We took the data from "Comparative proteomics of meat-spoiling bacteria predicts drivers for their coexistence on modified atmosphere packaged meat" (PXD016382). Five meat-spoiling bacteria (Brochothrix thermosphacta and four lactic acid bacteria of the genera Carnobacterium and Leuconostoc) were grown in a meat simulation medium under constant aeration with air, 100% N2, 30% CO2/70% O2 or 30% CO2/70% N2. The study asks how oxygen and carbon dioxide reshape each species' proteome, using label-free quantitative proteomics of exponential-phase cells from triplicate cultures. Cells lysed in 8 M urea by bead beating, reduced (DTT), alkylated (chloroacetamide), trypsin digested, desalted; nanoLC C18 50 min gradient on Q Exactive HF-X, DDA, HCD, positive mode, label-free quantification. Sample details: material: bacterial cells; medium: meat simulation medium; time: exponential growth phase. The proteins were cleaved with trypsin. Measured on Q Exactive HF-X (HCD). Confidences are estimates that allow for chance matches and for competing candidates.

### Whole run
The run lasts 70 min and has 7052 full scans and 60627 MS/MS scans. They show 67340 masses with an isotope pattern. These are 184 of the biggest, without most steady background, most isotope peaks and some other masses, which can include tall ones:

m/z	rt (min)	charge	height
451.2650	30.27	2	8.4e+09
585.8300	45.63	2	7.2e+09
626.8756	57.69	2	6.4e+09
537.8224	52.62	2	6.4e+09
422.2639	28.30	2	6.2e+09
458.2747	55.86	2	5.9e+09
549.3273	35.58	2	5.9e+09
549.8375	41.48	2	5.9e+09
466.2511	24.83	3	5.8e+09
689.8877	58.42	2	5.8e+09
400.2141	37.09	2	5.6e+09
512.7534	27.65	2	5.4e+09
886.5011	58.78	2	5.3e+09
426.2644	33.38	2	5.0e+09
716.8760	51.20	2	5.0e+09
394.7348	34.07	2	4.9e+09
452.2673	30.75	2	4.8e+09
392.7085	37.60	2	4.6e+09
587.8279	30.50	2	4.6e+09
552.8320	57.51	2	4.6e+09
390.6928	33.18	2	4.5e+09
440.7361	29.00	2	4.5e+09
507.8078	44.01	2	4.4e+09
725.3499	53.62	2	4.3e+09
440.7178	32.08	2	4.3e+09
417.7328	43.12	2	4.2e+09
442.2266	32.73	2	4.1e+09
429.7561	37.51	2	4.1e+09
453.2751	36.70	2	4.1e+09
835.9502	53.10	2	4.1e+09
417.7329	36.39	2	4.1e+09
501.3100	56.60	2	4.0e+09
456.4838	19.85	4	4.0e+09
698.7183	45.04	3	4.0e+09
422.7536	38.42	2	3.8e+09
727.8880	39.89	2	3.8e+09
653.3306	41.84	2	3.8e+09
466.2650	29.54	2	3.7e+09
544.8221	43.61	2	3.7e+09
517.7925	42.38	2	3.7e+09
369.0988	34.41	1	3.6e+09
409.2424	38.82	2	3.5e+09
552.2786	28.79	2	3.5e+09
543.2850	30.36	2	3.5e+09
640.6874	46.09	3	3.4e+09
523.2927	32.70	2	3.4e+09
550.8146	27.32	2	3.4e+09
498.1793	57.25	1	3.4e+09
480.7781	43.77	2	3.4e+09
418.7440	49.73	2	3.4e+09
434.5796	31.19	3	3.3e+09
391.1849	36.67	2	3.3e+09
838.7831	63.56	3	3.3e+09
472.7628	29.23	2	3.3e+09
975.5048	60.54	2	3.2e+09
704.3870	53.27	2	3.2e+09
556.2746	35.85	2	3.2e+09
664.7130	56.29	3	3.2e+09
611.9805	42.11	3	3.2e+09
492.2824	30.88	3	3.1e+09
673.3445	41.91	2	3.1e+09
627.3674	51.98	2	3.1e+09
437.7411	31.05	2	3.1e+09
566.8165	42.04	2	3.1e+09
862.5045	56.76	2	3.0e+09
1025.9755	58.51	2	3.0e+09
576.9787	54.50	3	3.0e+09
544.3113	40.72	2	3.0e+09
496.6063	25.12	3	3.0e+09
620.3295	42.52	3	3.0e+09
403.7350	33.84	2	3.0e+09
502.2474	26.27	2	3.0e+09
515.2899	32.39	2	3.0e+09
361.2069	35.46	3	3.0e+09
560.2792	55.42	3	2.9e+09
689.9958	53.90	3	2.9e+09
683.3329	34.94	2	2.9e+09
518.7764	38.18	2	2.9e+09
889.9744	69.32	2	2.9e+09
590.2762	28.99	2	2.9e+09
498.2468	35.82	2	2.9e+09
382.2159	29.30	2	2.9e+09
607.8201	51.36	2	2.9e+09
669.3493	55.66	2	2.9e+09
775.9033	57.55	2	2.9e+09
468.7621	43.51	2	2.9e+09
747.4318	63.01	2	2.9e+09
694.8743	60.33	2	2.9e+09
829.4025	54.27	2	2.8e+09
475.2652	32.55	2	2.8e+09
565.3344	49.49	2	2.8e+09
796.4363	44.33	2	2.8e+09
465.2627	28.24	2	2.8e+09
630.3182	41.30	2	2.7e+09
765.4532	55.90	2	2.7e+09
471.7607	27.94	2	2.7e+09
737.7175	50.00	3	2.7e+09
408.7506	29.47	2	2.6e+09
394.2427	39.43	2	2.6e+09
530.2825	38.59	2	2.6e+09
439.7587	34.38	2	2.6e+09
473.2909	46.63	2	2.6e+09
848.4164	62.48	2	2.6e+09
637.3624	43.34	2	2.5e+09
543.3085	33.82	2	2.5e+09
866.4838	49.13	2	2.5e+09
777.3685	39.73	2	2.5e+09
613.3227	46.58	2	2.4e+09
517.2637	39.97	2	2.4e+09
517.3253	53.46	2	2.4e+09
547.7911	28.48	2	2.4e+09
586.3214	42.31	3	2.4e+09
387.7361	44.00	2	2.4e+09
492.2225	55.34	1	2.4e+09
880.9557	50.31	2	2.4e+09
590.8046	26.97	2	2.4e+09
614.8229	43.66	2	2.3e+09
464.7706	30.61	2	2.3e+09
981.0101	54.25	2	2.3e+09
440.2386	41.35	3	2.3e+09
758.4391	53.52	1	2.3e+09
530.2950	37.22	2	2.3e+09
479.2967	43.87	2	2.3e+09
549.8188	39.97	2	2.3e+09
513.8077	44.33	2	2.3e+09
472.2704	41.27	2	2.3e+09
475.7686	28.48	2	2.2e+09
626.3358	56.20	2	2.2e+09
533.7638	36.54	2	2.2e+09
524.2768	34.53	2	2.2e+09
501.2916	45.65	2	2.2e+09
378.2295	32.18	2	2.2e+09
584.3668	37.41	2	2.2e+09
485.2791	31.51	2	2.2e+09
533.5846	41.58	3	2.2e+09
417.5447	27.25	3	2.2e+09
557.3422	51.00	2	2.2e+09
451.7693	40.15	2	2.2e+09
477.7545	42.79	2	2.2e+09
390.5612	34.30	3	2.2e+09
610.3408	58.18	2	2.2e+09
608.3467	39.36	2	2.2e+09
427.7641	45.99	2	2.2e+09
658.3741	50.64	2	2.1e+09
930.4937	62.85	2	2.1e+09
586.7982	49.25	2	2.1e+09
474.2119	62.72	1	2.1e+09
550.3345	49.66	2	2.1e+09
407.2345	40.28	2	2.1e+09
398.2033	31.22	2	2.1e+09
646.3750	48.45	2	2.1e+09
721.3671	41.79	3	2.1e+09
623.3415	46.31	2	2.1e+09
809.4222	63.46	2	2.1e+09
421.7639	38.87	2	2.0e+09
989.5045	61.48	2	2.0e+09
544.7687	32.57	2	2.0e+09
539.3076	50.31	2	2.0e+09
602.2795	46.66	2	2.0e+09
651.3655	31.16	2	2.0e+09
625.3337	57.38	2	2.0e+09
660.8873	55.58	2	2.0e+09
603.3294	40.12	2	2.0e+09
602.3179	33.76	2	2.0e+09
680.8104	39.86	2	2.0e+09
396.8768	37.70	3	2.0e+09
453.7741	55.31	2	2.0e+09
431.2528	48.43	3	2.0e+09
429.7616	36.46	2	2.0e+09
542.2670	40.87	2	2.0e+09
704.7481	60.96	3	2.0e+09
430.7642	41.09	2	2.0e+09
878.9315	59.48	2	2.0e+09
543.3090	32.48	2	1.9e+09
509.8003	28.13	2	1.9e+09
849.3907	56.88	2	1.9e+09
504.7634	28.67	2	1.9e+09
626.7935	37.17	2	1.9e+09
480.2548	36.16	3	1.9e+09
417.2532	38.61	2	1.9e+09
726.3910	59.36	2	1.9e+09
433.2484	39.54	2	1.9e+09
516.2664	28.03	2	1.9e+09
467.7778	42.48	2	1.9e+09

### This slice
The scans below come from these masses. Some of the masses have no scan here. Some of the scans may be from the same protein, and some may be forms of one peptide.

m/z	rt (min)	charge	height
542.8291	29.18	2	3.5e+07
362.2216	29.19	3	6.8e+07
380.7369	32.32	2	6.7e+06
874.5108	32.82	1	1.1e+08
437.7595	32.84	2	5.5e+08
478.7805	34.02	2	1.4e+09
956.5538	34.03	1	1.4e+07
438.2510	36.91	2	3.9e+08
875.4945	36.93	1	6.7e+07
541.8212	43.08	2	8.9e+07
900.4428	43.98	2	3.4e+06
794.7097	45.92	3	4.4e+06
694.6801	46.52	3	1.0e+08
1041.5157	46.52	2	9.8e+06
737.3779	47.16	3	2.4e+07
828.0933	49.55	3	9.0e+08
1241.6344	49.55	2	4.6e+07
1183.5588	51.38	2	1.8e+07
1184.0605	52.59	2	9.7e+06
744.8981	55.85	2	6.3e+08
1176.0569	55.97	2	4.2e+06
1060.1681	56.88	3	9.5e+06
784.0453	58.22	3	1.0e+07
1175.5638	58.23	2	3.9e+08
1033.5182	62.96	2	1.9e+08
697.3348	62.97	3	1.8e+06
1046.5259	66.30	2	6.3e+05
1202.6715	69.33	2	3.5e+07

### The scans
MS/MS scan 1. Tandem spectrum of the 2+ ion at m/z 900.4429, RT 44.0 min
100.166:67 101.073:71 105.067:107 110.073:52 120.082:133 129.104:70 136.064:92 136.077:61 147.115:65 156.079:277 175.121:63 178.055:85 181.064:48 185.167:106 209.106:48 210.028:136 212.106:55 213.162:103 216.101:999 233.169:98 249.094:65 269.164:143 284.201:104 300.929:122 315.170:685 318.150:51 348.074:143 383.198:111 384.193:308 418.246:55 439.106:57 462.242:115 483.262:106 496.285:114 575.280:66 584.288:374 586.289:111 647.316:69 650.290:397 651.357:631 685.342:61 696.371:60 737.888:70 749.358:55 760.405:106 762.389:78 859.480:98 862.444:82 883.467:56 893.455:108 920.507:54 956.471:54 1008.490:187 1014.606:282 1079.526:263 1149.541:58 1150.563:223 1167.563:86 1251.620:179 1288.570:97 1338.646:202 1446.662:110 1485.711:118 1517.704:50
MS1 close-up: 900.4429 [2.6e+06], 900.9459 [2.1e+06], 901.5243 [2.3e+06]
Plausible peptides:
* SQVFSTAADNQPAVDIH [99%]
Peak labels: 101.073 -> Imm-Q | 110.073 -> Imm-H | 120.082 -> Imm-F | 156.079 -> y1 | 216.101 -> b2 | 269.164 -> y2 | 315.170 -> b3 | 383.198 -> int PAVD | 384.193 -> y3 | 462.242 -> b4 | 483.262 -> y4 | 496.285 -> int PAVDI | 651.357 -> y6 | 762.389 -> y7-NH3 | 893.455 -> y8 | 1008.490 -> y9 | 1079.526 -> y10 | 1149.541 -> b11 | 1150.563 -> y11 | 1251.620 -> y12 | 1338.646 -> y13 | 1485.711 -> y14

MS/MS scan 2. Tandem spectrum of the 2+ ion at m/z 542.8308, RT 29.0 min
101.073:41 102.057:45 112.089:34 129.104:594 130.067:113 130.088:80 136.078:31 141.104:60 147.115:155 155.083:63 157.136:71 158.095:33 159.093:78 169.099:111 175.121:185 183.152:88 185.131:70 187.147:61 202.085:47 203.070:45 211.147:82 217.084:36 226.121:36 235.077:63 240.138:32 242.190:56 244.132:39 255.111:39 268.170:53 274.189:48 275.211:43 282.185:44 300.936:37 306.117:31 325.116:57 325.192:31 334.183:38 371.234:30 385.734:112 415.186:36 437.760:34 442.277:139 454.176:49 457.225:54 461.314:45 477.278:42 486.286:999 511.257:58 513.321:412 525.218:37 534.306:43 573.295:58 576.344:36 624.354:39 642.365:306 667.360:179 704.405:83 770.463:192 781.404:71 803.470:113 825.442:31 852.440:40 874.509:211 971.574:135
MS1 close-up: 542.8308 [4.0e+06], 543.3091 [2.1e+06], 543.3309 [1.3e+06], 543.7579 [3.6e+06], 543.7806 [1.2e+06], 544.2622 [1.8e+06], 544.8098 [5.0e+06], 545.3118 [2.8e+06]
Plausible peptides:
* IPAVQDSVKK [99%]
Peak labels: 101.073 -> Imm-Q | 129.104 -> y1-H2O | 130.088 -> y1-NH3 | 147.115 -> y1 | 183.152 -> a2 | 211.147 -> b2 | 268.170 -> int PAV | 275.211 -> y2 | 282.185 -> b3 | 437.760 -> y8^2 | 461.314 -> y4 | 477.278 -> y9-H2O^2 | 486.286 -> y9^2 | 511.257 -> int PAVQD | 576.344 -> y5 | 704.405 -> y6 | 803.470 -> y7 | 874.509 -> y8 | 971.574 -> y9

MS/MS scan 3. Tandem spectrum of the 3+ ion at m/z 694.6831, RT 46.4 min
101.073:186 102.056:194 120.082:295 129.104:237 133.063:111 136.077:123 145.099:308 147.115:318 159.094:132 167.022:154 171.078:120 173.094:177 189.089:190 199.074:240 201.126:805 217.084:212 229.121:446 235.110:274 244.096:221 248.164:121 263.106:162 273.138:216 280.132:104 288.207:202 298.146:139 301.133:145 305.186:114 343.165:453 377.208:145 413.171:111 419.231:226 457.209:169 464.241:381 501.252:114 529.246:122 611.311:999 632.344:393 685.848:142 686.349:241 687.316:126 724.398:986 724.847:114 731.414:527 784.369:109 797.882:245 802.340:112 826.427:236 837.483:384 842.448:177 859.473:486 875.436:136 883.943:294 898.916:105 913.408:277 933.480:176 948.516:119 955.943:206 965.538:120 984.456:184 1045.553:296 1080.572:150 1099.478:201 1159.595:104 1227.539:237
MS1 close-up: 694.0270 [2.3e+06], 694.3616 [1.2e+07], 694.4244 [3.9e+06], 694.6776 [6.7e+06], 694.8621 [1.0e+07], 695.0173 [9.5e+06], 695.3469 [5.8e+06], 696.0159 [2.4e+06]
Plausible peptides:
* ESVDTRNEADQLIFSTEK [99%]
Peak labels: 101.073 -> Imm-Q | 102.056 -> a1 | 120.082 -> Imm-F | 129.104 -> y1-H2O | 147.115 -> y1 | 189.089 -> a2 | 199.074 -> b2-H2O | 217.084 -> b2 | 235.110 -> int FS | 244.096 -> int NE | 298.146 -> b3-H2O | 377.208 -> y3 | 413.171 -> b4-H2O | 457.209 -> b8-H2O^2 | 464.241 -> y4 | 611.311 -> y5 | 724.398 -> y6 | 784.369 -> b7-H2O | 826.427 -> y14^2 | 837.483 -> y7 | 875.436 -> y15-NH3^2 | 883.943 -> y15^2 | 913.408 -> b8-H2O | 933.480 -> y16^2 | 948.516 -> y8-NH3 | 965.538 -> y8 | 984.456 -> b9-H2O | 1080.572 -> y9 | 1099.478 -> b10-H2O | 1227.539 -> b11-H2O

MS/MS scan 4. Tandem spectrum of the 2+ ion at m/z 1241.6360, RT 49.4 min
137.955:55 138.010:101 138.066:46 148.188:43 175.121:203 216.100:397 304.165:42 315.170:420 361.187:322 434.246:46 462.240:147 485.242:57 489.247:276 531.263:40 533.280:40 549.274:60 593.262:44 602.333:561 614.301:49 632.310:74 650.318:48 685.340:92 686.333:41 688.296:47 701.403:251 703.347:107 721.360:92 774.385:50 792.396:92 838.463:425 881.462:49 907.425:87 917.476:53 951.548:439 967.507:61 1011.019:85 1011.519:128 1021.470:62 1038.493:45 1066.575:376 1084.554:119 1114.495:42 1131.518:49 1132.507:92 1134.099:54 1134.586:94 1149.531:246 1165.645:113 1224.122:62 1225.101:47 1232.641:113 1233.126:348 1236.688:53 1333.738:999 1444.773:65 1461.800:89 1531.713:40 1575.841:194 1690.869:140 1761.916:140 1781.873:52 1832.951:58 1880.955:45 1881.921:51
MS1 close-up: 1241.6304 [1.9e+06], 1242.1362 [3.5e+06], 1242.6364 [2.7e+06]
Relative to scan 1, this peptide measures about 682.39 Da heavier. The peaks in common include that scan's b2, b3, b4 and b11. Moved by the same mass: that scan's y1 to 838.463 (y7 here), y2 to 951.548 (y8 here), y3 to 1066.575 (y9 here), y4 to 1165.645 (y10 here), y6 to 1333.738 (y12 here).
Plausible peptides:
* SQVFSTAADNQPAVDIHVLQGER [99%]
Peak labels: 175.121 -> y1 | 216.100 -> b2 | 304.165 -> y2 | 315.170 -> b3 | 361.187 -> y3 | 434.246 -> a4 | 462.240 -> b4 | 489.247 -> y4 | 531.263 -> b5-H2O | 549.274 -> b5 | 602.333 -> y5 | 632.310 -> b6-H2O | 650.318 -> b6 | 701.403 -> y6 | 703.347 -> b7-H2O | 721.360 -> b7 | 774.385 -> b8-H2O | 792.396 -> b8 | 838.463 -> y7 | 881.462 -> y16^2 | 907.425 -> b9 | 951.548 -> y8 | 967.507 -> y18^2 | 1011.019 -> y19^2 | 1011.519 -> y19^2 13C | 1021.470 -> b10 | 1066.575 -> y9 | 1084.554 -> y20^2 | 1131.518 -> b11-H2O | 1132.507 -> b11-NH3 | 1149.531 -> b11 | 1165.645 -> y10 | 1233.126 -> p-NH3^2 | 1236.688 -> y11 | 1333.738 -> y12 | 1444.773 -> y13-NH3 | 1461.800 -> y13 | 1531.713 -> b15 | 1575.841 -> y14 | 1690.869 -> y15 | 1761.916 -> y16 | 1781.873 -> b17 | 1832.951 -> y17

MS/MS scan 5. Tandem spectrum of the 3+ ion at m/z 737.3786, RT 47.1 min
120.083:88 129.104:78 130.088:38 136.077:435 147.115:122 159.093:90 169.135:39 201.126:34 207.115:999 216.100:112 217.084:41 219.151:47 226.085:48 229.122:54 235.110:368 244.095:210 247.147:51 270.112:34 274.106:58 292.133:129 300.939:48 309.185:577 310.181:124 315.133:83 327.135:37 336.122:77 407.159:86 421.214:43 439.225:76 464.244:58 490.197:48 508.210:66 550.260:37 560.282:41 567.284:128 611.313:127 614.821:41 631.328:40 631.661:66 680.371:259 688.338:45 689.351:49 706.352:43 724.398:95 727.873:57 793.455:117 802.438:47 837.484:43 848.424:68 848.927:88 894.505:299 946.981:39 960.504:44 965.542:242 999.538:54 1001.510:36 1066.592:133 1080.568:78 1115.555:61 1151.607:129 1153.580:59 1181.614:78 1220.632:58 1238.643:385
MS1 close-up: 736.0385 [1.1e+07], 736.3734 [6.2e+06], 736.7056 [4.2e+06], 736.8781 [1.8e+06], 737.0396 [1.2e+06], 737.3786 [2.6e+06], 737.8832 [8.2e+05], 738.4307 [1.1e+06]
Relative to scan 3, this peptide measures about 128.09 Da heavier. Recurring here: scan 3's y1, y4, y5, y6, y7, y8 and y9.
Plausible peptides:
* KESVDTRNEADQLIFSTEK [90%]
Peak labels: 120.083 -> Imm-F | 129.104 -> y1-H2O | 130.088 -> y1-NH3 | 147.115 -> y1 | 464.244 -> y4 | 611.313 -> y5 | 724.398 -> y6 | 837.484 -> y7 | 965.542 -> y8 | 1080.568 -> y9 | 1151.607 -> y10
Another precursor seems to contribute: AYGDTATILQEYK, charge 2, m/z 736.88; its peaks: 235.110 -> b2 | 292.133 -> b3 | 310.181 -> y2 | 407.159 -> b4 | 439.225 -> y3 | 508.210 -> b5 | 567.284 -> y4 | 680.371 -> y5 | 793.455 -> y6 | 894.505 -> y7 | 1066.592 -> y9 | 1181.614 -> y10 | 1238.643 -> y11

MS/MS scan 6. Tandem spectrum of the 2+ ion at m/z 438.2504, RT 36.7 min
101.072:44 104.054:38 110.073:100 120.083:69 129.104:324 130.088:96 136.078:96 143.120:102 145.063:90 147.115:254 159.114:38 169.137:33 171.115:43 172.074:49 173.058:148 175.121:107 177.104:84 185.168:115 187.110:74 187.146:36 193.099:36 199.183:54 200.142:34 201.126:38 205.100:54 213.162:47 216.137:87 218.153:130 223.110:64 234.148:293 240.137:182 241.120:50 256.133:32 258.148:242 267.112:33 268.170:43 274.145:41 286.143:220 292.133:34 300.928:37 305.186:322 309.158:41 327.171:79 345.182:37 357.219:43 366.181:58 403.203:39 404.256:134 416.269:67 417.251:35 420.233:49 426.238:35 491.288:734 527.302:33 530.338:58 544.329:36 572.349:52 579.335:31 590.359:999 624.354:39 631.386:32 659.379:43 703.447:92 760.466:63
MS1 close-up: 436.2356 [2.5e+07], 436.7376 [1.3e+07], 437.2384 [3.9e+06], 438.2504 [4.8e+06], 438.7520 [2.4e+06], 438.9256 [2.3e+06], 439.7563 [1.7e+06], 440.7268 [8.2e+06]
Plausible peptides:
* N[Deamidated]GIVSVSAK [99%]
Peak labels: 129.104 -> y1-H2O | 130.088 -> y1-NH3 | 143.120 -> int GI-CO | 145.063 -> a2 | 147.115 -> y1 | 159.114 -> int VS-CO | 171.115 -> int GI | 173.058 -> b2 | 185.168 -> int IV-CO | 187.110 -> int VS | 200.142 -> y2-H2O | 201.126 -> y2-NH3 | 213.162 -> int IV | 218.153 -> y2 | 256.133 -> int SVS-H2O | 258.148 -> a3 | 274.145 -> int SVS | 286.143 -> b3 | 305.186 -> y3 | 345.182 -> int SVSA | 357.219 -> int GIVS | 404.256 -> y4 | 491.288 -> y5 | 572.349 -> y6-H2O | 590.359 -> y6 | 703.447 -> y7 | 760.466 -> y8

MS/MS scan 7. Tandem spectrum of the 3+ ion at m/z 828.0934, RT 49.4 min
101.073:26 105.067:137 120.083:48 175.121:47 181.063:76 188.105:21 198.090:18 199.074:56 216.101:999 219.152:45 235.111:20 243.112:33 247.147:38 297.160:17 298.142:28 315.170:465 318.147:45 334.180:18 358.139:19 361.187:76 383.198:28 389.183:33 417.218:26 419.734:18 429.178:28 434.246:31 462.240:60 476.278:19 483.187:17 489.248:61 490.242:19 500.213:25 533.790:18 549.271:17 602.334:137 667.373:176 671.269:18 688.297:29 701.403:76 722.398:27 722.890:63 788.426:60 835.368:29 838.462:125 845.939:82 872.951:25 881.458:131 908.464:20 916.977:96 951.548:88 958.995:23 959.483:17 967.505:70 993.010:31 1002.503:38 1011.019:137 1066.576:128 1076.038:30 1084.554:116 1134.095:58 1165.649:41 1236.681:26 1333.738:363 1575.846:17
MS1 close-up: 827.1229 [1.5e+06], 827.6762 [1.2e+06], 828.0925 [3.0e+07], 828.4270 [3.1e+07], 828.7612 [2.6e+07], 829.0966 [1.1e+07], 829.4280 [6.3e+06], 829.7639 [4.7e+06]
Same neutral mass as scan 4, in a different charge state and at about the same time. Recurring here: scan 4's y10, y11, y12, y14, y16^2, y18^2, y19^2 and y20^2.
Plausible peptides:
* SQVFSTAADNQPAVDIHVLQGER [99%]
Peak labels: 101.073 -> Imm-Q | 120.083 -> Imm-F | 175.121 -> y1 | 188.105 -> a2 | 198.090 -> b2-H2O | 199.074 -> b2-NH3 | 216.101 -> b2 | 219.152 -> int VF-CO | 235.111 -> int FS | 243.112 -> int NQ | 247.147 -> int VF | 297.160 -> b3-H2O | 298.142 -> b3-NH3 | 315.170 -> b3 | 334.180 -> int VFS | 358.139 -> int DNQ | 361.187 -> y3 | 383.198 -> int PAVD | 419.734 -> y7^2 | 429.178 -> int ADNQ | 434.246 -> a4 | 462.240 -> b4 | 476.278 -> y8^2 | 489.248 -> y4 | 533.790 -> y9^2 | 549.271 -> b5 | 602.334 -> y5 | 667.373 -> y12^2 | 701.403 -> y6 | 722.398 -> y13-H2O^2 | 722.890 -> y13-NH3^2 | 788.426 -> y14^2 | 838.462 -> y7 | 845.939 -> y15^2 | 872.951 -> y16-NH3^2 | 881.458 -> y16^2 | 908.464 -> y17-NH3^2 | 916.977 -> y17^2 | 951.548 -> y8 | 958.995 -> y18-NH3^2 | 967.505 -> y18^2 | 1002.503 -> y19-NH3^2 | 1011.019 -> y19^2 | 1066.576 -> y9 | 1076.038 -> y20-NH3^2 | 1084.554 -> y20^2 | 1134.095 -> y21^2 | 1165.649 -> y10 | 1236.681 -> y11 | 1333.738 -> y12 | 1575.846 -> y14

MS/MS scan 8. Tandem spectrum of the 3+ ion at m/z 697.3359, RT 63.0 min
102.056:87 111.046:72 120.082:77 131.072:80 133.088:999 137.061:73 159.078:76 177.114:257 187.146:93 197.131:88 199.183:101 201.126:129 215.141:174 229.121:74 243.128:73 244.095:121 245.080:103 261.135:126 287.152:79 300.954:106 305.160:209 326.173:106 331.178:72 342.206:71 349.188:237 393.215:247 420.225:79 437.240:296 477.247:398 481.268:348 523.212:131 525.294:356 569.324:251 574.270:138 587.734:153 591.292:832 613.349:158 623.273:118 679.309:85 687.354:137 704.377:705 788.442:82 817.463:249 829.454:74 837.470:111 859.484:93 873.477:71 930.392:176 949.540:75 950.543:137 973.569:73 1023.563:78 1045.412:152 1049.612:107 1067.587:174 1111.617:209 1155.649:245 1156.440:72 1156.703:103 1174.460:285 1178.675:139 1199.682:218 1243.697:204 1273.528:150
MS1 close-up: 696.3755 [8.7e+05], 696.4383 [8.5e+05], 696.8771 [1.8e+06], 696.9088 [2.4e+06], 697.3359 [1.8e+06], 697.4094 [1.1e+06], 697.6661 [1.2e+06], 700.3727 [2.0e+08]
Plausible peptides:
* DAGLSFSDIDEVILNGGSTR and an aluminium ion in place of three protons (+23.958 Da), position not fixed by the fragments [40%]
Peak labels: 102.056 -> Imm-E | 120.082 -> Imm-F | 159.078 -> a2 | 244.095 -> b3 | 342.206 -> int EVI | 420.225 -> y4 | 477.247 -> y5 | 574.270 -> y6-NH3 | 591.292 -> y6 | 687.354 -> y7-NH3 | 704.377 -> y7 | 817.463 -> y8 | 930.392 -> b9 | 1045.412 -> b10 | 1156.440 -> b11-H2O | 1174.460 -> b11 | 1273.528 -> b12

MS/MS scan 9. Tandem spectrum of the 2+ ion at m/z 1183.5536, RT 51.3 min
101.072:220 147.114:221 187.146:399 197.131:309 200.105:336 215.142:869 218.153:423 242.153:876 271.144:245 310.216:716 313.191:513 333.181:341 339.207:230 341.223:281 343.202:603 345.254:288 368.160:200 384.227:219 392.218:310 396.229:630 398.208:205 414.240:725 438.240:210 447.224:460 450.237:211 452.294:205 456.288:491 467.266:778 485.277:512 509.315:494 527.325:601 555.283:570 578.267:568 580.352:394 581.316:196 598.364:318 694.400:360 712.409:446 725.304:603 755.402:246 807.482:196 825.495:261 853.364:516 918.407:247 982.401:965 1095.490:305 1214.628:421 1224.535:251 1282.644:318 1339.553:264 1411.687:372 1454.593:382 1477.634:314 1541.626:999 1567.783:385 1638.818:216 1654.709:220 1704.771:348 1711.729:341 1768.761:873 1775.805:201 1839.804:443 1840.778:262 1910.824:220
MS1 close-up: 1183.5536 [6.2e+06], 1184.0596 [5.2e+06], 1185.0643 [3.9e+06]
Plausible peptides:
* ITIQAAGGLSDDEIEQM[Oxidation]MNDAK [85%]
Peak labels: 101.072 -> Imm-Q | 147.114 -> y1 | 187.146 -> a2 | 197.131 -> b2-H2O | 200.105 -> int QA | 215.142 -> b2 | 218.153 -> y2 | 242.153 -> int IQ | 271.144 -> int QAA | 310.216 -> b3-H2O | 313.191 -> int IQA | 333.181 -> y3 | 343.202 -> int TIQ | 384.227 -> int IQAA | 414.240 -> int TIQA | 447.224 -> y4 | 456.288 -> b4 | 509.315 -> b5-H2O | 527.325 -> b5 | 578.267 -> y5 | 580.352 -> b6-H2O | 598.364 -> b6 | 694.400 -> b8-H2O | 712.409 -> b8 | 725.304 -> y6 | 807.482 -> b9-H2O | 825.495 -> b9 | 853.364 -> y7 | 918.407 -> y8-CH4SO | 982.401 -> y8 | 1095.490 -> y9 | 1224.535 -> y10 | 1339.553 -> y11 | 1454.593 -> y12 | 1477.634 -> y13-CH4SO | 1541.626 -> y13 | 1654.709 -> y14 | 1711.729 -> y15 | 1768.761 -> y16 | 1775.805 -> y17-CH4SO | 1839.804 -> y17 | 1910.824 -> y18

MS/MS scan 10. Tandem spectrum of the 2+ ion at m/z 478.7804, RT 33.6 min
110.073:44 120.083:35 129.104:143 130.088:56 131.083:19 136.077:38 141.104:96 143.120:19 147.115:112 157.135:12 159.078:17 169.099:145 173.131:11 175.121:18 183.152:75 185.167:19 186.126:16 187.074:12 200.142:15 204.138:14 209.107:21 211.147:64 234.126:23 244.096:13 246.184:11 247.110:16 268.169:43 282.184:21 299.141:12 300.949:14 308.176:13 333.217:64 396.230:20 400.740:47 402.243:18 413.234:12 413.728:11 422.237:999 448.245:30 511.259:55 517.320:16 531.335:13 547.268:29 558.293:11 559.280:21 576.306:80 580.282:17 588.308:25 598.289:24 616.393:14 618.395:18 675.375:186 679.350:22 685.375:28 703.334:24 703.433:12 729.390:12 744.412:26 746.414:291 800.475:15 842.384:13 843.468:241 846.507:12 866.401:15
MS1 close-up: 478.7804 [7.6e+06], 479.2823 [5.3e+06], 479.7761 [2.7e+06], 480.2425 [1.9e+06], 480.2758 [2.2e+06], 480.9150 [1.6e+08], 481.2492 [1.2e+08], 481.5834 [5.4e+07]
Compared with scan 2, the neutral mass is about 128.10 Da lighter. Shared peaks include that scan's b2, b3 and y1. Moved by the same mass: that scan's y4 to 333.217 (y3 here), y5 to 448.245 (y4 here), y6 to 576.306 (y5 here), y7 to 675.375 (y6 here), y8 to 746.414 (y7 here).
Plausible peptides:
* IPAVQDSVK [99%]
Peak labels: 129.104 -> y1-H2O | 130.088 -> y1-NH3 | 141.104 -> int PA-CO | 147.115 -> y1 | 169.099 -> int PA | 183.152 -> a2 | 211.147 -> b2 | 244.096 -> int QD | 246.184 -> y2 | 268.169 -> int PAV | 282.184 -> b3 | 333.217 -> y3 | 396.230 -> int PAVQ | 413.234 -> y8-H2O^2 | 413.728 -> y8-NH3^2 | 422.237 -> y8^2 | 448.245 -> y4 | 511.259 -> int PAVQD | 558.293 -> y5-H2O | 559.280 -> y5-NH3 | 576.306 -> y5 | 598.289 -> int PAVQDS | 675.375 -> y6 | 729.390 -> y7-NH3 | 746.414 -> y7 | 843.468 -> y8

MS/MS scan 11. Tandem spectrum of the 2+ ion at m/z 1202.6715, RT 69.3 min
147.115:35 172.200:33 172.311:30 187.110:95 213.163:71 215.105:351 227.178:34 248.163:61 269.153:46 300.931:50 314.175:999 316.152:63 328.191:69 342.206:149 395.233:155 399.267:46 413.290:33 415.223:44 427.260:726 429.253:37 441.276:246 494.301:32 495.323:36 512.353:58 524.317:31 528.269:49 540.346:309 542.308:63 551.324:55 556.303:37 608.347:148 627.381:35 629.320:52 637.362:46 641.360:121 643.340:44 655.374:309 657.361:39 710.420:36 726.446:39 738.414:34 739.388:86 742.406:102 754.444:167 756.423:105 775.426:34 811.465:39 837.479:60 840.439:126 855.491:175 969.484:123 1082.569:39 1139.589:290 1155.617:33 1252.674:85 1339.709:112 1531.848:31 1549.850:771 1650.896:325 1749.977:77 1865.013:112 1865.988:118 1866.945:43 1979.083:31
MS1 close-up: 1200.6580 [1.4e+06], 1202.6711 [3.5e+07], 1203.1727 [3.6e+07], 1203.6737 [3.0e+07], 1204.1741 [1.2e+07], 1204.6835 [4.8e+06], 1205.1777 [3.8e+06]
Plausible peptides:
* DVVLLDVTPLSLGIETMGGVFTK [99%]
Peak labels: 147.115 -> y1 | 187.110 -> a2 | 213.163 -> int VL | 215.105 -> b2 | 227.178 -> int LL | 248.163 -> y2 | 314.175 -> b3 | 316.152 -> int DVT | 328.191 -> int LDV | 342.206 -> int LLD | 395.233 -> y3 | 399.267 -> a4 | 427.260 -> b4 | 441.276 -> int VLLD | 494.301 -> y4 | 512.353 -> a5 | 540.346 -> b5 | 551.324 -> y5 | 608.347 -> y6 | 627.381 -> a6 | 637.362 -> b6-H2O | 655.374 -> b6 | 726.446 -> a7 | 739.388 -> y7 | 754.444 -> b7 | 775.426 -> y15^2 | 837.479 -> b8-H2O | 840.439 -> y8 | 855.491 -> b8 | 969.484 -> y9 | 1082.569 -> y10 | 1139.589 -> y11 | 1252.674 -> y12 | 1339.709 -> y13 | 1531.848 -> y15-H2O | 1549.850 -> y15 | 1650.896 -> y16 | 1749.977 -> y17

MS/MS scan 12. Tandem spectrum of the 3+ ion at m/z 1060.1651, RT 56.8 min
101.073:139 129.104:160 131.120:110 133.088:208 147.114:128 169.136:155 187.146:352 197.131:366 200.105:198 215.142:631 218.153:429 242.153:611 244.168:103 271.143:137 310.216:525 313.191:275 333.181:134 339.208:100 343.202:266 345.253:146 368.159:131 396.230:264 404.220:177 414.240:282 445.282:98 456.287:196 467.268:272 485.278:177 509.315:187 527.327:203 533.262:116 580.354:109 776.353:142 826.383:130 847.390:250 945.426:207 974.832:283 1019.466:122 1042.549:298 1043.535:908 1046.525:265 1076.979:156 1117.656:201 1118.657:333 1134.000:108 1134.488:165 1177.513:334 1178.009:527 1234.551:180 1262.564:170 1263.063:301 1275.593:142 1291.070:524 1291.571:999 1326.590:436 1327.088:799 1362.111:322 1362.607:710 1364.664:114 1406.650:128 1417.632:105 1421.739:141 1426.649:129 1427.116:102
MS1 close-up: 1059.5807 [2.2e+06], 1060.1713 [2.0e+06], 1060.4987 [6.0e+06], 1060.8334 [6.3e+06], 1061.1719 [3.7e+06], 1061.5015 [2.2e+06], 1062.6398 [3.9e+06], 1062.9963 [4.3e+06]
Compared with scan 9, this peptide measures about 812.38 Da heavier. Recurring here: scan 9's b2, b4, b5, y1, y2 and y3.
Plausible peptides:
* ITIQAAGGLSDDEIEQMMNDAKANEEADAK [99%]
Peak labels: 101.073 -> Imm-Q | 129.104 -> y1-H2O | 147.114 -> y1 | 187.146 -> a2 | 197.131 -> b2-H2O | 200.105 -> int AAG | 215.142 -> b2 | 218.153 -> y2 | 271.143 -> int QAA | 310.216 -> b3-H2O | 313.191 -> int IQA | 333.181 -> y3 | 343.202 -> int TIQ | 404.220 -> y4 | 414.240 -> int TIQA | 456.287 -> b4 | 509.315 -> b5-H2O | 527.327 -> b5 | 533.262 -> y5 | 580.354 -> b6-H2O | 776.353 -> y7 | 847.390 -> y8 | 945.426 -> y17-H2O^2 | 1046.525 -> y10 | 1134.000 -> y20^2 | 1177.513 -> y21^2 | 1178.009 -> y21^2 13C | 1262.564 -> y23^2 | 1263.063 -> y23^2 13C | 1275.593 -> y12 | 1291.070 -> y24^2 | 1291.571 -> y24^2 13C | 1326.590 -> y25^2 | 1327.088 -> y25^2 13C | 1362.111 -> y26^2 | 1362.607 -> y26^2 13C | 1406.650 -> y13 | 1417.632 -> y27-NH3^2

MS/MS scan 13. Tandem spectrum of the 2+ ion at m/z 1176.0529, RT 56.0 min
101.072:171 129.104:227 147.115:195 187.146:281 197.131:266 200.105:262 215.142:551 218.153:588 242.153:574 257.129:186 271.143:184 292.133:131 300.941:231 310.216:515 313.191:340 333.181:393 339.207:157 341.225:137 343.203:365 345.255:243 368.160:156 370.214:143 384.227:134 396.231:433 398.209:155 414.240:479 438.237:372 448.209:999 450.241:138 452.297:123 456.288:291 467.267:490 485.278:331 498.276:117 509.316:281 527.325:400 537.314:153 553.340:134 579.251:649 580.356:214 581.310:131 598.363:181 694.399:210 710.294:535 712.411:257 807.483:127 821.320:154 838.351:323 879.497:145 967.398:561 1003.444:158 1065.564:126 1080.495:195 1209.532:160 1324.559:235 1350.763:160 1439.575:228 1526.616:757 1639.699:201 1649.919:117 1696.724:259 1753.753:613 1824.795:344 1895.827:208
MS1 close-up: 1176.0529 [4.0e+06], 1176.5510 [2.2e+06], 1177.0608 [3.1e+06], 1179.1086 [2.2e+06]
Against scan 9, this peptide measures about 15.00 Da lighter. Recurring here: scan 9's b2, b4, b5, b6, b8, y1, y2 and y3. Shifted by that mass: that scan's y6 to 710.294, y7 to 838.351, y8 to 967.398, y10 to 1209.532, y11 to 1324.559.
Plausible peptides:
* ITIQAAGGLSDDEIEQMMN[Deamidated]DAK [99%]
Peak labels: 101.072 -> Imm-Q | 129.104 -> y1-H2O | 147.115 -> y1 | 187.146 -> a2 | 197.131 -> b2-H2O | 200.105 -> int QA | 215.142 -> b2 | 218.153 -> y2 | 242.153 -> int IQ | 257.129 -> int AAGG | 271.143 -> int QAA | 310.216 -> b3-H2O | 313.191 -> int IQA | 333.181 -> y3 | 343.203 -> int TIQ | 384.227 -> int IQAA | 414.240 -> int TIQA | 448.209 -> y4 | 456.288 -> b4 | 509.316 -> b5-H2O | 527.325 -> b5 | 579.251 -> y5 | 580.356 -> b6-H2O | 598.363 -> b6 | 694.399 -> b8-H2O | 710.294 -> y6 | 712.411 -> b8 | 807.483 -> b9-H2O | 821.320 -> y7-NH3 | 838.351 -> y7 | 967.398 -> y8 | 1003.444 -> y19-H2O^2 | 1209.532 -> y10 | 1324.559 -> y11 | 1439.575 -> y12 | 1526.616 -> y13 | 1639.699 -> y14 | 1696.724 -> y15 | 1753.753 -> y16 | 1824.795 -> y17 | 1895.827 -> y18

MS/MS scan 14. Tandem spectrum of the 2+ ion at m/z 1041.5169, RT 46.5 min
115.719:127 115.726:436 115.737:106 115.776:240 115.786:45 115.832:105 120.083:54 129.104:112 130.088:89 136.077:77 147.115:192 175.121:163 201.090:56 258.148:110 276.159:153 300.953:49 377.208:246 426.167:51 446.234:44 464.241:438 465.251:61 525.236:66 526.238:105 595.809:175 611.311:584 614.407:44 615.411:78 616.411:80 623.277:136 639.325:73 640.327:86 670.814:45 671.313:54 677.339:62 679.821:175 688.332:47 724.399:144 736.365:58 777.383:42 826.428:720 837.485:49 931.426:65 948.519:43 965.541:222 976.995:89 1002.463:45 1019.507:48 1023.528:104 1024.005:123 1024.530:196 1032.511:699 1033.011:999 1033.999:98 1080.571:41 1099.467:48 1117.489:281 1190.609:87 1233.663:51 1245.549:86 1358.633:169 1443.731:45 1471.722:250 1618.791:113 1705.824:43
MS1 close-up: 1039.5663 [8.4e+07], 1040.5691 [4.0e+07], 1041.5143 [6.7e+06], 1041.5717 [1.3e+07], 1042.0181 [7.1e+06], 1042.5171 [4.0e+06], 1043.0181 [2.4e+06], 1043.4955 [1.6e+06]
Same neutral mass as scan 3, at another charge and at about the same time. Shared peaks include scan 3's y3, y4, y5, y6, y7, y8, y9 and y14^2.
Plausible peptides:
* ESVDTRNEADQLIFSTEK [99%]
Peak labels: 120.083 -> Imm-F | 129.104 -> y1-H2O | 130.088 -> y1-NH3 | 147.115 -> y1 | 201.090 -> int EA | 258.148 -> y2-H2O | 276.159 -> y2 | 377.208 -> y3 | 446.234 -> y4-H2O | 464.241 -> y4 | 611.311 -> y5 | 623.277 -> b11^2 | 670.814 -> b12-H2O^2 | 671.313 -> b6-NH3 | 679.821 -> b12^2 | 688.332 -> b6 | 724.399 -> y6 | 736.365 -> b13^2 | 826.428 -> y14^2 | 837.485 -> y7 | 931.426 -> b8 | 948.519 -> y8-NH3 | 965.541 -> y8 | 976.995 -> y17^2 | 1002.463 -> b9 | 1032.511 -> p-H2O^2 | 1033.011 -> p-NH3^2 | 1080.571 -> y9 | 1117.489 -> b10 | 1245.549 -> b11 | 1358.633 -> b12 | 1443.731 -> a13 | 1471.722 -> b13 | 1618.791 -> b14 | 1705.824 -> b15

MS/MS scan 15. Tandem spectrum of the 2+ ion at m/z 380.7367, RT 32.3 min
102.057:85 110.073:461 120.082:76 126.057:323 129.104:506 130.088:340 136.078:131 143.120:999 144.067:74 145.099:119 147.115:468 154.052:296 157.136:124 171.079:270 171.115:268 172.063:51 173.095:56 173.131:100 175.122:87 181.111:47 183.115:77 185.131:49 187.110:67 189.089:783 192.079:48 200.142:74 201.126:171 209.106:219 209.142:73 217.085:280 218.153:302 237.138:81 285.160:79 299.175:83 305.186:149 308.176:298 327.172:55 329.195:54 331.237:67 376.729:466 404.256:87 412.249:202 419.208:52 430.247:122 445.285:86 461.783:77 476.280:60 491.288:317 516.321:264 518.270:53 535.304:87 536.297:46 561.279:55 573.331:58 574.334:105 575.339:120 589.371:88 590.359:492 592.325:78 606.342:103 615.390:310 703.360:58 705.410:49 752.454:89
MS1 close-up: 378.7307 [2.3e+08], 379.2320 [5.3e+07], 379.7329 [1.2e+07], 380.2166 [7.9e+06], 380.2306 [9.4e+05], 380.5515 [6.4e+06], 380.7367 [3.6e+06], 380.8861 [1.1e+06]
Against scan 6, this peptide measures about 115.03 Da lighter. Recurring here: scan 6's y1, y2, y3, y4, y5 and y6. Moved by the same mass: scan 6's b3 to 171.115 (b2 here).
Plausible peptides:
* GIVSVSAK [99%]
Peak labels: 129.104 -> y1-H2O | 130.088 -> y1-NH3 | 143.120 -> a2 | 147.115 -> y1 | 171.115 -> b2 | 200.142 -> y2-H2O | 201.126 -> y2-NH3 | 218.153 -> y2 | 305.186 -> y3 | 404.256 -> y4 | 491.288 -> y5 | 573.331 -> y6-NH3 | 590.359 -> y6

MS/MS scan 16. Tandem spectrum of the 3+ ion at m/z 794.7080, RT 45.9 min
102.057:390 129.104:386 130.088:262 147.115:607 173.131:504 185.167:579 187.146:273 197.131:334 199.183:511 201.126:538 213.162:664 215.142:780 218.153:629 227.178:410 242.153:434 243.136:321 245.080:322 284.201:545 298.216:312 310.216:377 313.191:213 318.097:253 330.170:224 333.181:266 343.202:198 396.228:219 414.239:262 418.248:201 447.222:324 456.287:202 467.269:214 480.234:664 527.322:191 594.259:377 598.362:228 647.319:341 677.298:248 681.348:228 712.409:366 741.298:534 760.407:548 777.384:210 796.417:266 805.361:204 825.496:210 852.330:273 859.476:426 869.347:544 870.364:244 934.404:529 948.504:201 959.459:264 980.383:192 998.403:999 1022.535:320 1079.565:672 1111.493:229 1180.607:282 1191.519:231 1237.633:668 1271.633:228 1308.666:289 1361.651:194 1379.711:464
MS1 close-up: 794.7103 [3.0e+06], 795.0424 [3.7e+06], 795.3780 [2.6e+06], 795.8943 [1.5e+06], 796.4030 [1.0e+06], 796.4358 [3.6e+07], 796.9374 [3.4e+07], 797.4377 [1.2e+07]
Compared with scan 9, this peptide measures about 16.01 Da heavier. Shared peaks include that scan's b5, b6, b8, b9, y1, y2, y3 and y4. Shifted by that mass: scan 9's y6 to 741.298, y8 to 998.403, y9 to 1111.493.
Plausible peptides:
* ITIQAAGGLSDDEIEQM[Oxidation]M[Oxidation]NDAK [99%]
Peak labels: 102.057 -> Imm-E | 129.104 -> y1-H2O | 130.088 -> y1-NH3 | 147.115 -> y1 | 187.146 -> a2 | 197.131 -> b2-H2O | 201.126 -> y2-NH3 | 215.142 -> b2 | 218.153 -> y2 | 310.216 -> b3-H2O | 313.191 -> int IQA | 318.097 -> int SDD | 333.181 -> y3 | 343.202 -> int TIQ | 414.239 -> int TIQA | 447.222 -> y4 | 456.287 -> b4 | 527.322 -> b5 | 594.259 -> y5 | 598.362 -> b6 | 677.298 -> y6-CH4SO | 712.409 -> b8 | 741.298 -> y6 | 805.361 -> y7-CH4SO | 825.496 -> b9 | 852.330 -> y7-NH3 | 869.347 -> y7 | 934.404 -> y8-CH4SO | 980.383 -> y8-H2O | 998.403 -> y8 | 1111.493 -> y9 | 1271.633 -> b13

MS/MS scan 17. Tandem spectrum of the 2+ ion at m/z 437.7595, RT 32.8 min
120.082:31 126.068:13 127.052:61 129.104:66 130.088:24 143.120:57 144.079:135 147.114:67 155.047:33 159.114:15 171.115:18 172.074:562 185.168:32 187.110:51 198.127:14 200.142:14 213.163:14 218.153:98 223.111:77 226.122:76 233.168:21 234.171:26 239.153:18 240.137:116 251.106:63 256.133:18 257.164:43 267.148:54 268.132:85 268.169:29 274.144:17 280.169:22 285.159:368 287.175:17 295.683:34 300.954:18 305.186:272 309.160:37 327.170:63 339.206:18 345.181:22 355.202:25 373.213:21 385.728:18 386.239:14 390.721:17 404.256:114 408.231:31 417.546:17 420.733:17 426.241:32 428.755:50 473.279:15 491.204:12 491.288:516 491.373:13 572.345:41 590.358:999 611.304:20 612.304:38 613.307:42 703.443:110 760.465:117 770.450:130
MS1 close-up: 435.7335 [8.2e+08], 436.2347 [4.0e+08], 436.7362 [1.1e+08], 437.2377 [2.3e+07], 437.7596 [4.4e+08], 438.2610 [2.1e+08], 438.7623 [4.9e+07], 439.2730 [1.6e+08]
Against scan 6, the neutral mass is about 0.98 Da lighter. Shared peaks include scan 6's y1, y2, y3, y4, y5, y6, y7 and y8. Shifted by that mass: that scan's b2 to 172.074, b3 to 285.159.
Plausible peptides:
* NGIVSVSAK [99%]
Peak labels: 129.104 -> y1-H2O | 130.088 -> y1-NH3 | 143.120 -> int GI-CO | 144.079 -> a2 | 147.114 -> y1 | 155.047 -> b2-NH3 | 159.114 -> int VS-CO | 171.115 -> int GI | 172.074 -> b2 | 185.168 -> int IV-CO | 187.110 -> int VS | 200.142 -> y2-H2O | 213.163 -> int IV | 218.153 -> y2 | 256.133 -> int SVS-H2O | 257.164 -> a3 | 267.148 -> b3-H2O | 268.132 -> b3-NH3 | 274.144 -> int SVS | 285.159 -> b3 | 287.175 -> y3-H2O | 295.683 -> y6^2 | 305.186 -> y3 | 345.181 -> int SVSA | 373.213 -> int VSVS | 404.256 -> y4 | 428.755 -> p-H2O^2 | 473.279 -> y5-H2O | 491.288 -> y5 | 572.345 -> y6-H2O | 590.358 -> y6 | 703.443 -> y7 | 760.465 -> y8

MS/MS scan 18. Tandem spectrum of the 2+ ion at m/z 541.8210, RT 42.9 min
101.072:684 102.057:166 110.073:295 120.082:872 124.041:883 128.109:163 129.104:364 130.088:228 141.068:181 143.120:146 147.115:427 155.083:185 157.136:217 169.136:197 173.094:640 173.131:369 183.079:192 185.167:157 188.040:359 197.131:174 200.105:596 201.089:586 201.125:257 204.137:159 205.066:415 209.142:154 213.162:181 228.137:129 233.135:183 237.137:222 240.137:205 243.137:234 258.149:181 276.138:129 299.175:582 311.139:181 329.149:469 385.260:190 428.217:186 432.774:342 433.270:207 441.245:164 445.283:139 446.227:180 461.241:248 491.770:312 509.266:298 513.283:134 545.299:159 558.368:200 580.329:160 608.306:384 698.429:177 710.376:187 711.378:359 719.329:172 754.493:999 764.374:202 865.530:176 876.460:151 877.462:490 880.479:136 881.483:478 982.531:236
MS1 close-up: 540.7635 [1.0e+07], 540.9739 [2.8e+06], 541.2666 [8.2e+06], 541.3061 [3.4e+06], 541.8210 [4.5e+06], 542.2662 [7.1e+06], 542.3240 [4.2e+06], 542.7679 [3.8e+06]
Plausible peptides:
* AEQPVLNALK [99%]
Peak labels: 101.072 -> Imm-Q | 102.057 -> Imm-E | 129.104 -> y1-H2O | 130.088 -> y1-NH3 | 147.115 -> y1 | 173.094 -> a2 | 183.079 -> b2-H2O | 201.089 -> b2 | 299.175 -> int LNA | 311.139 -> b3-H2O | 329.149 -> b3 | 433.270 -> y8-NH3^2 | 445.283 -> y4 | 558.368 -> y5 | 754.493 -> y7 | 865.530 -> y8-NH3

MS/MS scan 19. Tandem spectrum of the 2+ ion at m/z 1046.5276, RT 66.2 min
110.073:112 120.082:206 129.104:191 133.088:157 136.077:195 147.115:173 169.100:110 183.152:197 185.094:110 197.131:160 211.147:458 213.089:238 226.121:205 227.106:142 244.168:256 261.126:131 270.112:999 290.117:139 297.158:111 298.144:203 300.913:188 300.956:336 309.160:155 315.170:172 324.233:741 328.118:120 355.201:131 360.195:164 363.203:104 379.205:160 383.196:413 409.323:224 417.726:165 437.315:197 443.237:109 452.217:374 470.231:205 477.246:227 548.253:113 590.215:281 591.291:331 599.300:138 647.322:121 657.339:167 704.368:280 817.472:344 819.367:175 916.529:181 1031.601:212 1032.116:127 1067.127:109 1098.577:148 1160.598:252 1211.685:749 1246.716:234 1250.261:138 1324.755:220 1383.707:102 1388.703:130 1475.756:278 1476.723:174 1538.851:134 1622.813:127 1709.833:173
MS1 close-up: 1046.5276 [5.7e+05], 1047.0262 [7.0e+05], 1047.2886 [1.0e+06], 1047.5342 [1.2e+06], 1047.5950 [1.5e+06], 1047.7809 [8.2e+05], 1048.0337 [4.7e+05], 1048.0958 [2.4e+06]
Plausible peptides:
* [Delta:H(2)C(2)]-DAGLSFSDIDEVILNGGSTR [90%]
Peak labels: 120.082 -> Imm-F | 185.094 -> a2 | 213.089 -> b2 | 270.112 -> b3 | 355.201 -> a4 | 363.203 -> y3 | 383.196 -> b4 | 452.217 -> b5-H2O | 470.231 -> b5 | 477.246 -> y5 | 591.291 -> y6 | 704.368 -> y7 | 817.472 -> y8 | 819.367 -> b8 | 916.529 -> y9 | 1160.598 -> y11 | 1388.703 -> y13 | 1475.756 -> y14 | 1622.813 -> y15 | 1709.833 -> y16

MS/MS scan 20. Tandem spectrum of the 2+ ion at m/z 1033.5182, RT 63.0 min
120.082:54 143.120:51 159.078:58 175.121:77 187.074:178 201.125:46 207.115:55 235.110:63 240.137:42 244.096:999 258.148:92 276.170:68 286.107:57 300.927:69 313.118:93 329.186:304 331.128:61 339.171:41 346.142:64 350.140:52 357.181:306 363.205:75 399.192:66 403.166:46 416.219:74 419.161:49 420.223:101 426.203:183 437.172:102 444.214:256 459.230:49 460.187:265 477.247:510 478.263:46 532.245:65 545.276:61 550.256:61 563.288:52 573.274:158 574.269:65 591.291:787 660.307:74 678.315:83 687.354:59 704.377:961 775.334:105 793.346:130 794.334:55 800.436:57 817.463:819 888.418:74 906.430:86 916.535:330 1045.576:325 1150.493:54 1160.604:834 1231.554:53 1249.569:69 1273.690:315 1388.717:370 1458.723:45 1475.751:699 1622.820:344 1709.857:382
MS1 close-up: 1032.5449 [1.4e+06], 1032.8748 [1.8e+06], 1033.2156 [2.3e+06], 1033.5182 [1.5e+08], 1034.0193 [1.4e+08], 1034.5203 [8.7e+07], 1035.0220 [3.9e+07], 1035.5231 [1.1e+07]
Compared with scan 19, this peptide measures about 26.02 Da lighter. Shared peaks include that scan's y6, y7, y8, y9, y11, y13, y15 and y16. Shifted by that mass: scan 19's b2 to 187.074, b3 to 244.096, b4 to 357.181, b5 to 444.214, b8 to 793.346.
Plausible peptides:
* DAGLSFSDIDEVILNGGSTR [99%]
Peak labels: 120.082 -> Imm-F | 159.078 -> a2 | 175.121 -> y1 | 187.074 -> b2 | 201.125 -> int LS | 207.115 -> int SF-CO | 235.110 -> int SF | 240.137 -> int GLS-H2O | 244.096 -> b3 | 258.148 -> int GLS | 276.170 -> y2 | 329.186 -> a4 | 339.171 -> b4-H2O | 350.140 -> int FSD | 357.181 -> b4 | 363.205 -> y3 | 416.219 -> a5 | 420.223 -> y4 | 426.203 -> b5-H2O | 437.172 -> int SFSD | 444.214 -> b5 | 477.247 -> y5 | 573.274 -> b6-H2O | 574.269 -> y6-NH3 | 591.291 -> y6 | 660.307 -> b7-H2O | 678.315 -> b7 | 687.354 -> y7-NH3 | 704.377 -> y7 | 775.334 -> b8-H2O | 793.346 -> b8 | 800.436 -> y8-NH3 | 817.463 -> y8 | 888.418 -> b9-H2O | 906.430 -> b9 | 916.535 -> y9 | 1045.576 -> y10 | 1160.604 -> y11 | 1231.554 -> b12-H2O | 1249.569 -> b12 | 1273.690 -> y12 | 1388.717 -> y13 | 1458.723 -> y14-NH3 | 1475.751 -> b14 | 1622.820 -> y15 | 1709.857 -> y16

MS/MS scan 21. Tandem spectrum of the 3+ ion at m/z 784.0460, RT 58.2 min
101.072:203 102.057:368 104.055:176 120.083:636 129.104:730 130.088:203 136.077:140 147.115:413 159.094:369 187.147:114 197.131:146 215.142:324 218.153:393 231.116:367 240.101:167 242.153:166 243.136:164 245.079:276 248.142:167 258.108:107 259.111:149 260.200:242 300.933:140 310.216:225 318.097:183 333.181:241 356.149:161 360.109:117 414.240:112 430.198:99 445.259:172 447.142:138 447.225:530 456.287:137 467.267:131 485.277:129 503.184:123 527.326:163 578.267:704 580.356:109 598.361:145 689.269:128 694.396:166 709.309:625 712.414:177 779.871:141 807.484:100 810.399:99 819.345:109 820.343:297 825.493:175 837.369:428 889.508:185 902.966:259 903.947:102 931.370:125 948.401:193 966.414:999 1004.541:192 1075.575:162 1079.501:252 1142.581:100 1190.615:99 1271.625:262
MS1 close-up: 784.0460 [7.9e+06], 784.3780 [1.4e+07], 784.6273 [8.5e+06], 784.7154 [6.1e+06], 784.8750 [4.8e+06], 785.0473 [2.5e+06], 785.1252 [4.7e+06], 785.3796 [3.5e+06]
Against scan 13, the neutral mass is about 0.98 Da lighter. Shared peaks include that scan's b2, b4, b5, b6, b8, y1, y2 and y3. Moved by the same mass: scan 13's y4 to 447.225, y5 to 578.267, y6 to 709.309, y7 to 837.369, y8 to 966.414.
Plausible peptides:
* ITIQAAGGLSDDEIEQMMNDAK [99%]
Peak labels: 101.072 -> Imm-Q | 102.057 -> Imm-E | 104.055 -> Imm-M | 129.104 -> y1-H2O | 130.088 -> y1-NH3 | 147.115 -> y1 | 187.147 -> a2 | 197.131 -> b2-H2O | 215.142 -> b2 | 218.153 -> y2 | 242.153 -> int IQ | 243.136 -> int EI | 245.079 -> int DE | 310.216 -> b3-H2O | 318.097 -> int SDD | 333.181 -> y3 | 360.109 -> int DDE | 414.240 -> int TIQA | 430.198 -> y4-NH3 | 447.142 -> int SDDE | 447.225 -> y4 | 456.287 -> b4 | 527.326 -> b5 | 578.267 -> y5 | 580.356 -> b6-H2O | 598.361 -> b6 | 694.396 -> b8-H2O | 709.309 -> y6 | 712.414 -> b8 | 807.484 -> b9-H2O | 820.343 -> y7-NH3 | 825.493 -> b9 | 837.369 -> y7 | 948.401 -> y8-H2O | 966.414 -> y8 | 1079.501 -> y9 | 1142.581 -> b12 | 1271.625 -> b13

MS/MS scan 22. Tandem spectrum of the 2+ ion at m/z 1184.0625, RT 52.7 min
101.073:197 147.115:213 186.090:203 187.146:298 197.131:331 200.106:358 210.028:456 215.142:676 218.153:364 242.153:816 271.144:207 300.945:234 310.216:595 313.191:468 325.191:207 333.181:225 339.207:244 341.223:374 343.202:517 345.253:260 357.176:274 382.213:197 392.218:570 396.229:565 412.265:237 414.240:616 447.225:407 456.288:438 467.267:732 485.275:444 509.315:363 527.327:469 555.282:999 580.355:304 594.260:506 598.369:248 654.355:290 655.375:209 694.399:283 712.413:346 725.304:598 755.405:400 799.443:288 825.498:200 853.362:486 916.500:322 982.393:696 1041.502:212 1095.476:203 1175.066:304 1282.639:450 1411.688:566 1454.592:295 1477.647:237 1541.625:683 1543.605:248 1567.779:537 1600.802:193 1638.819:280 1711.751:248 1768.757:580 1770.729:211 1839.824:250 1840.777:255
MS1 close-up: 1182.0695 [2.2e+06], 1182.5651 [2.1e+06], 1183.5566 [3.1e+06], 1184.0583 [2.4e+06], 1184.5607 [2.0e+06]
Plausible peptides:
* ITIQAAGGLSDDEIEQMM[Oxidation]NDAK selected as M+1 [95%]
Peak labels: 101.073 -> Imm-Q | 147.115 -> y1 | 186.090 -> int AGG | 187.146 -> a2 | 197.131 -> b2-H2O | 200.106 -> int AAG | 215.142 -> b2 | 218.153 -> y2 | 271.144 -> int QAA | 310.216 -> b3-H2O | 313.191 -> int IQA | 325.191 -> int TIQ-H2O | 333.181 -> y3 | 343.202 -> int TIQ | 414.240 -> int TIQA | 447.225 -> y4 | 456.288 -> b4 | 509.315 -> b5-H2O | 527.327 -> b5 | 580.355 -> b6-H2O | 594.260 -> y5 | 598.369 -> b6 | 694.399 -> b8-H2O | 712.413 -> b8 | 725.304 -> y6 | 825.498 -> b9 | 853.362 -> y7 | 1454.592 -> y12 | 1541.625 -> y13 | 1711.751 -> y15 | 1768.757 -> y16

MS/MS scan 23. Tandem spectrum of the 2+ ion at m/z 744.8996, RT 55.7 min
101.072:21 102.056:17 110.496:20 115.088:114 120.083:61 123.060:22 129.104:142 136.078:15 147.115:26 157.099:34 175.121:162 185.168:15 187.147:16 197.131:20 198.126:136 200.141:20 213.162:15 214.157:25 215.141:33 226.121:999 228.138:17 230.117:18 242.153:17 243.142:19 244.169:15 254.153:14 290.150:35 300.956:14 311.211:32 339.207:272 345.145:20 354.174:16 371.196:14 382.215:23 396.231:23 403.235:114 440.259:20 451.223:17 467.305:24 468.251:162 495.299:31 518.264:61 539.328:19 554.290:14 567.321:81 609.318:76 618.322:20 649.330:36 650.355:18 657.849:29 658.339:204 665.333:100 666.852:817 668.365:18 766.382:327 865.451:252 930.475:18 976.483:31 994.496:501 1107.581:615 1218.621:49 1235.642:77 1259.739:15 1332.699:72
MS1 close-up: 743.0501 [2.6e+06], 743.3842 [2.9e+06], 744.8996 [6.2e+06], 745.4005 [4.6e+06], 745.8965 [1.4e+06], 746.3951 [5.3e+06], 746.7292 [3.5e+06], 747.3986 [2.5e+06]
Plausible peptides:
* GVPQIEVTFDIDR [99%]
Peak labels: 101.072 -> Imm-Q | 102.056 -> Imm-E | 120.083 -> Imm-F | 129.104 -> a2 | 157.099 -> b2 | 175.121 -> y1 | 197.131 -> int VP | 198.126 -> int PQ-CO | 214.157 -> int QI-CO | 226.121 -> int PQ | 242.153 -> int QI | 254.153 -> b3 | 290.150 -> y2 | 339.207 -> int PQI | 371.196 -> int QIE | 382.215 -> b4 | 403.235 -> y3 | 467.305 -> a5 | 468.251 -> int PQIE | 495.299 -> b5 | 518.264 -> y4 | 554.290 -> y9^2 | 567.321 -> int PQIEV | 609.318 -> y10-H2O^2 | 618.322 -> y10^2 | 657.849 -> y11-H2O^2 | 658.339 -> y11-NH3^2 | 665.333 -> y5 | 666.852 -> y11^2 | 668.365 -> int PQIEVT | 766.382 -> y6 | 865.451 -> y7 | 976.483 -> y8-H2O | 994.496 -> y8 | 1107.581 -> y9 | 1218.621 -> y10-NH3 | 1235.642 -> y10 | 1332.699 -> y11

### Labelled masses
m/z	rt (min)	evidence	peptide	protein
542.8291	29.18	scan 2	IPAVQDSVKK	dnaK
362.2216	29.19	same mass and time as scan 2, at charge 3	IPAVQDSVKK	dnaK
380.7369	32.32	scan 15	GIVSVSAK	dnaK
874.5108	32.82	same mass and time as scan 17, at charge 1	NGIVSVSAK	dnaK
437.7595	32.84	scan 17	NGIVSVSAK	dnaK
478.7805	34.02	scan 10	IPAVQDSVK	dnaK
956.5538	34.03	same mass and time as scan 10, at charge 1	IPAVQDSVK	dnaK
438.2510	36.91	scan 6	N[Deamidated]GIVSVSAK	dnaK
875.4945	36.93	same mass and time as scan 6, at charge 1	N[Deamidated]GIVSVSAK	dnaK
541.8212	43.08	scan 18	AEQPVLNALK	dnaK
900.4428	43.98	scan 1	SQVFSTAADNQPAVDIH	dnaK
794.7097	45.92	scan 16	ITIQAAGGLSDDEIEQM[Oxidation]M[Oxidation]NDAK	dnaK
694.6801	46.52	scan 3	ESVDTRNEADQLIFSTEK	dnaK
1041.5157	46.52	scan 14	ESVDTRNEADQLIFSTEK	dnaK
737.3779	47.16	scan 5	KESVDTRNEADQLIFSTEK	dnaK
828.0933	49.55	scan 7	SQVFSTAADNQPAVDIHVLQGER	dnaK
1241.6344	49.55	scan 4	SQVFSTAADNQPAVDIHVLQGER	dnaK
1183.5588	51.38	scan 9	ITIQAAGGLSDDEIEQM[Oxidation]MNDAK	dnaK
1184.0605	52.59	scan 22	ITIQAAGGLSDDEIEQMM[Oxidation]NDAK selected as M+1	dnaK
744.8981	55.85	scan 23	GVPQIEVTFDIDR	dnaK
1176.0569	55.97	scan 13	ITIQAAGGLSDDEIEQMMN[Deamidated]DAK	dnaK
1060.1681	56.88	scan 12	ITIQAAGGLSDDEIEQMMNDAKANEEADAK	dnaK
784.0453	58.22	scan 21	ITIQAAGGLSDDEIEQMMNDAK	dnaK
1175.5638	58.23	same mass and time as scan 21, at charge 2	ITIQAAGGLSDDEIEQMMNDAK	dnaK
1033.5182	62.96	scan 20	DAGLSFSDIDEVILNGGSTR	dnaK
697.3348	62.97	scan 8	DAGLSFSDIDEVILNGGSTR + an aluminium ion in place of three protons (+23.958 Da) (site open) (only a guess)	dnaK, if the peptide is right
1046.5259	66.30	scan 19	[Delta:H(2)C(2)]-DAGLSFSDIDEVILNGGSTR	dnaK
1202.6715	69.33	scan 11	DVVLLDVTPLSLGIETMGGVFTK	dnaK

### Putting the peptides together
- Scans 1, 2, 3, 4, 5, 6, 7, 9, 10, 11, 12, 13, 14, 15, 16, 17, 18, 19, 20, 21, 22 and 23: 14 peptides of Chaperone protein DnaK (dnaK, A0AB35FWL2). These scans cover residues 287-326, 359-381, 394-416, 439-460, 470-499 and 501-519 of its 614 residues. Scan 8 may belong here too.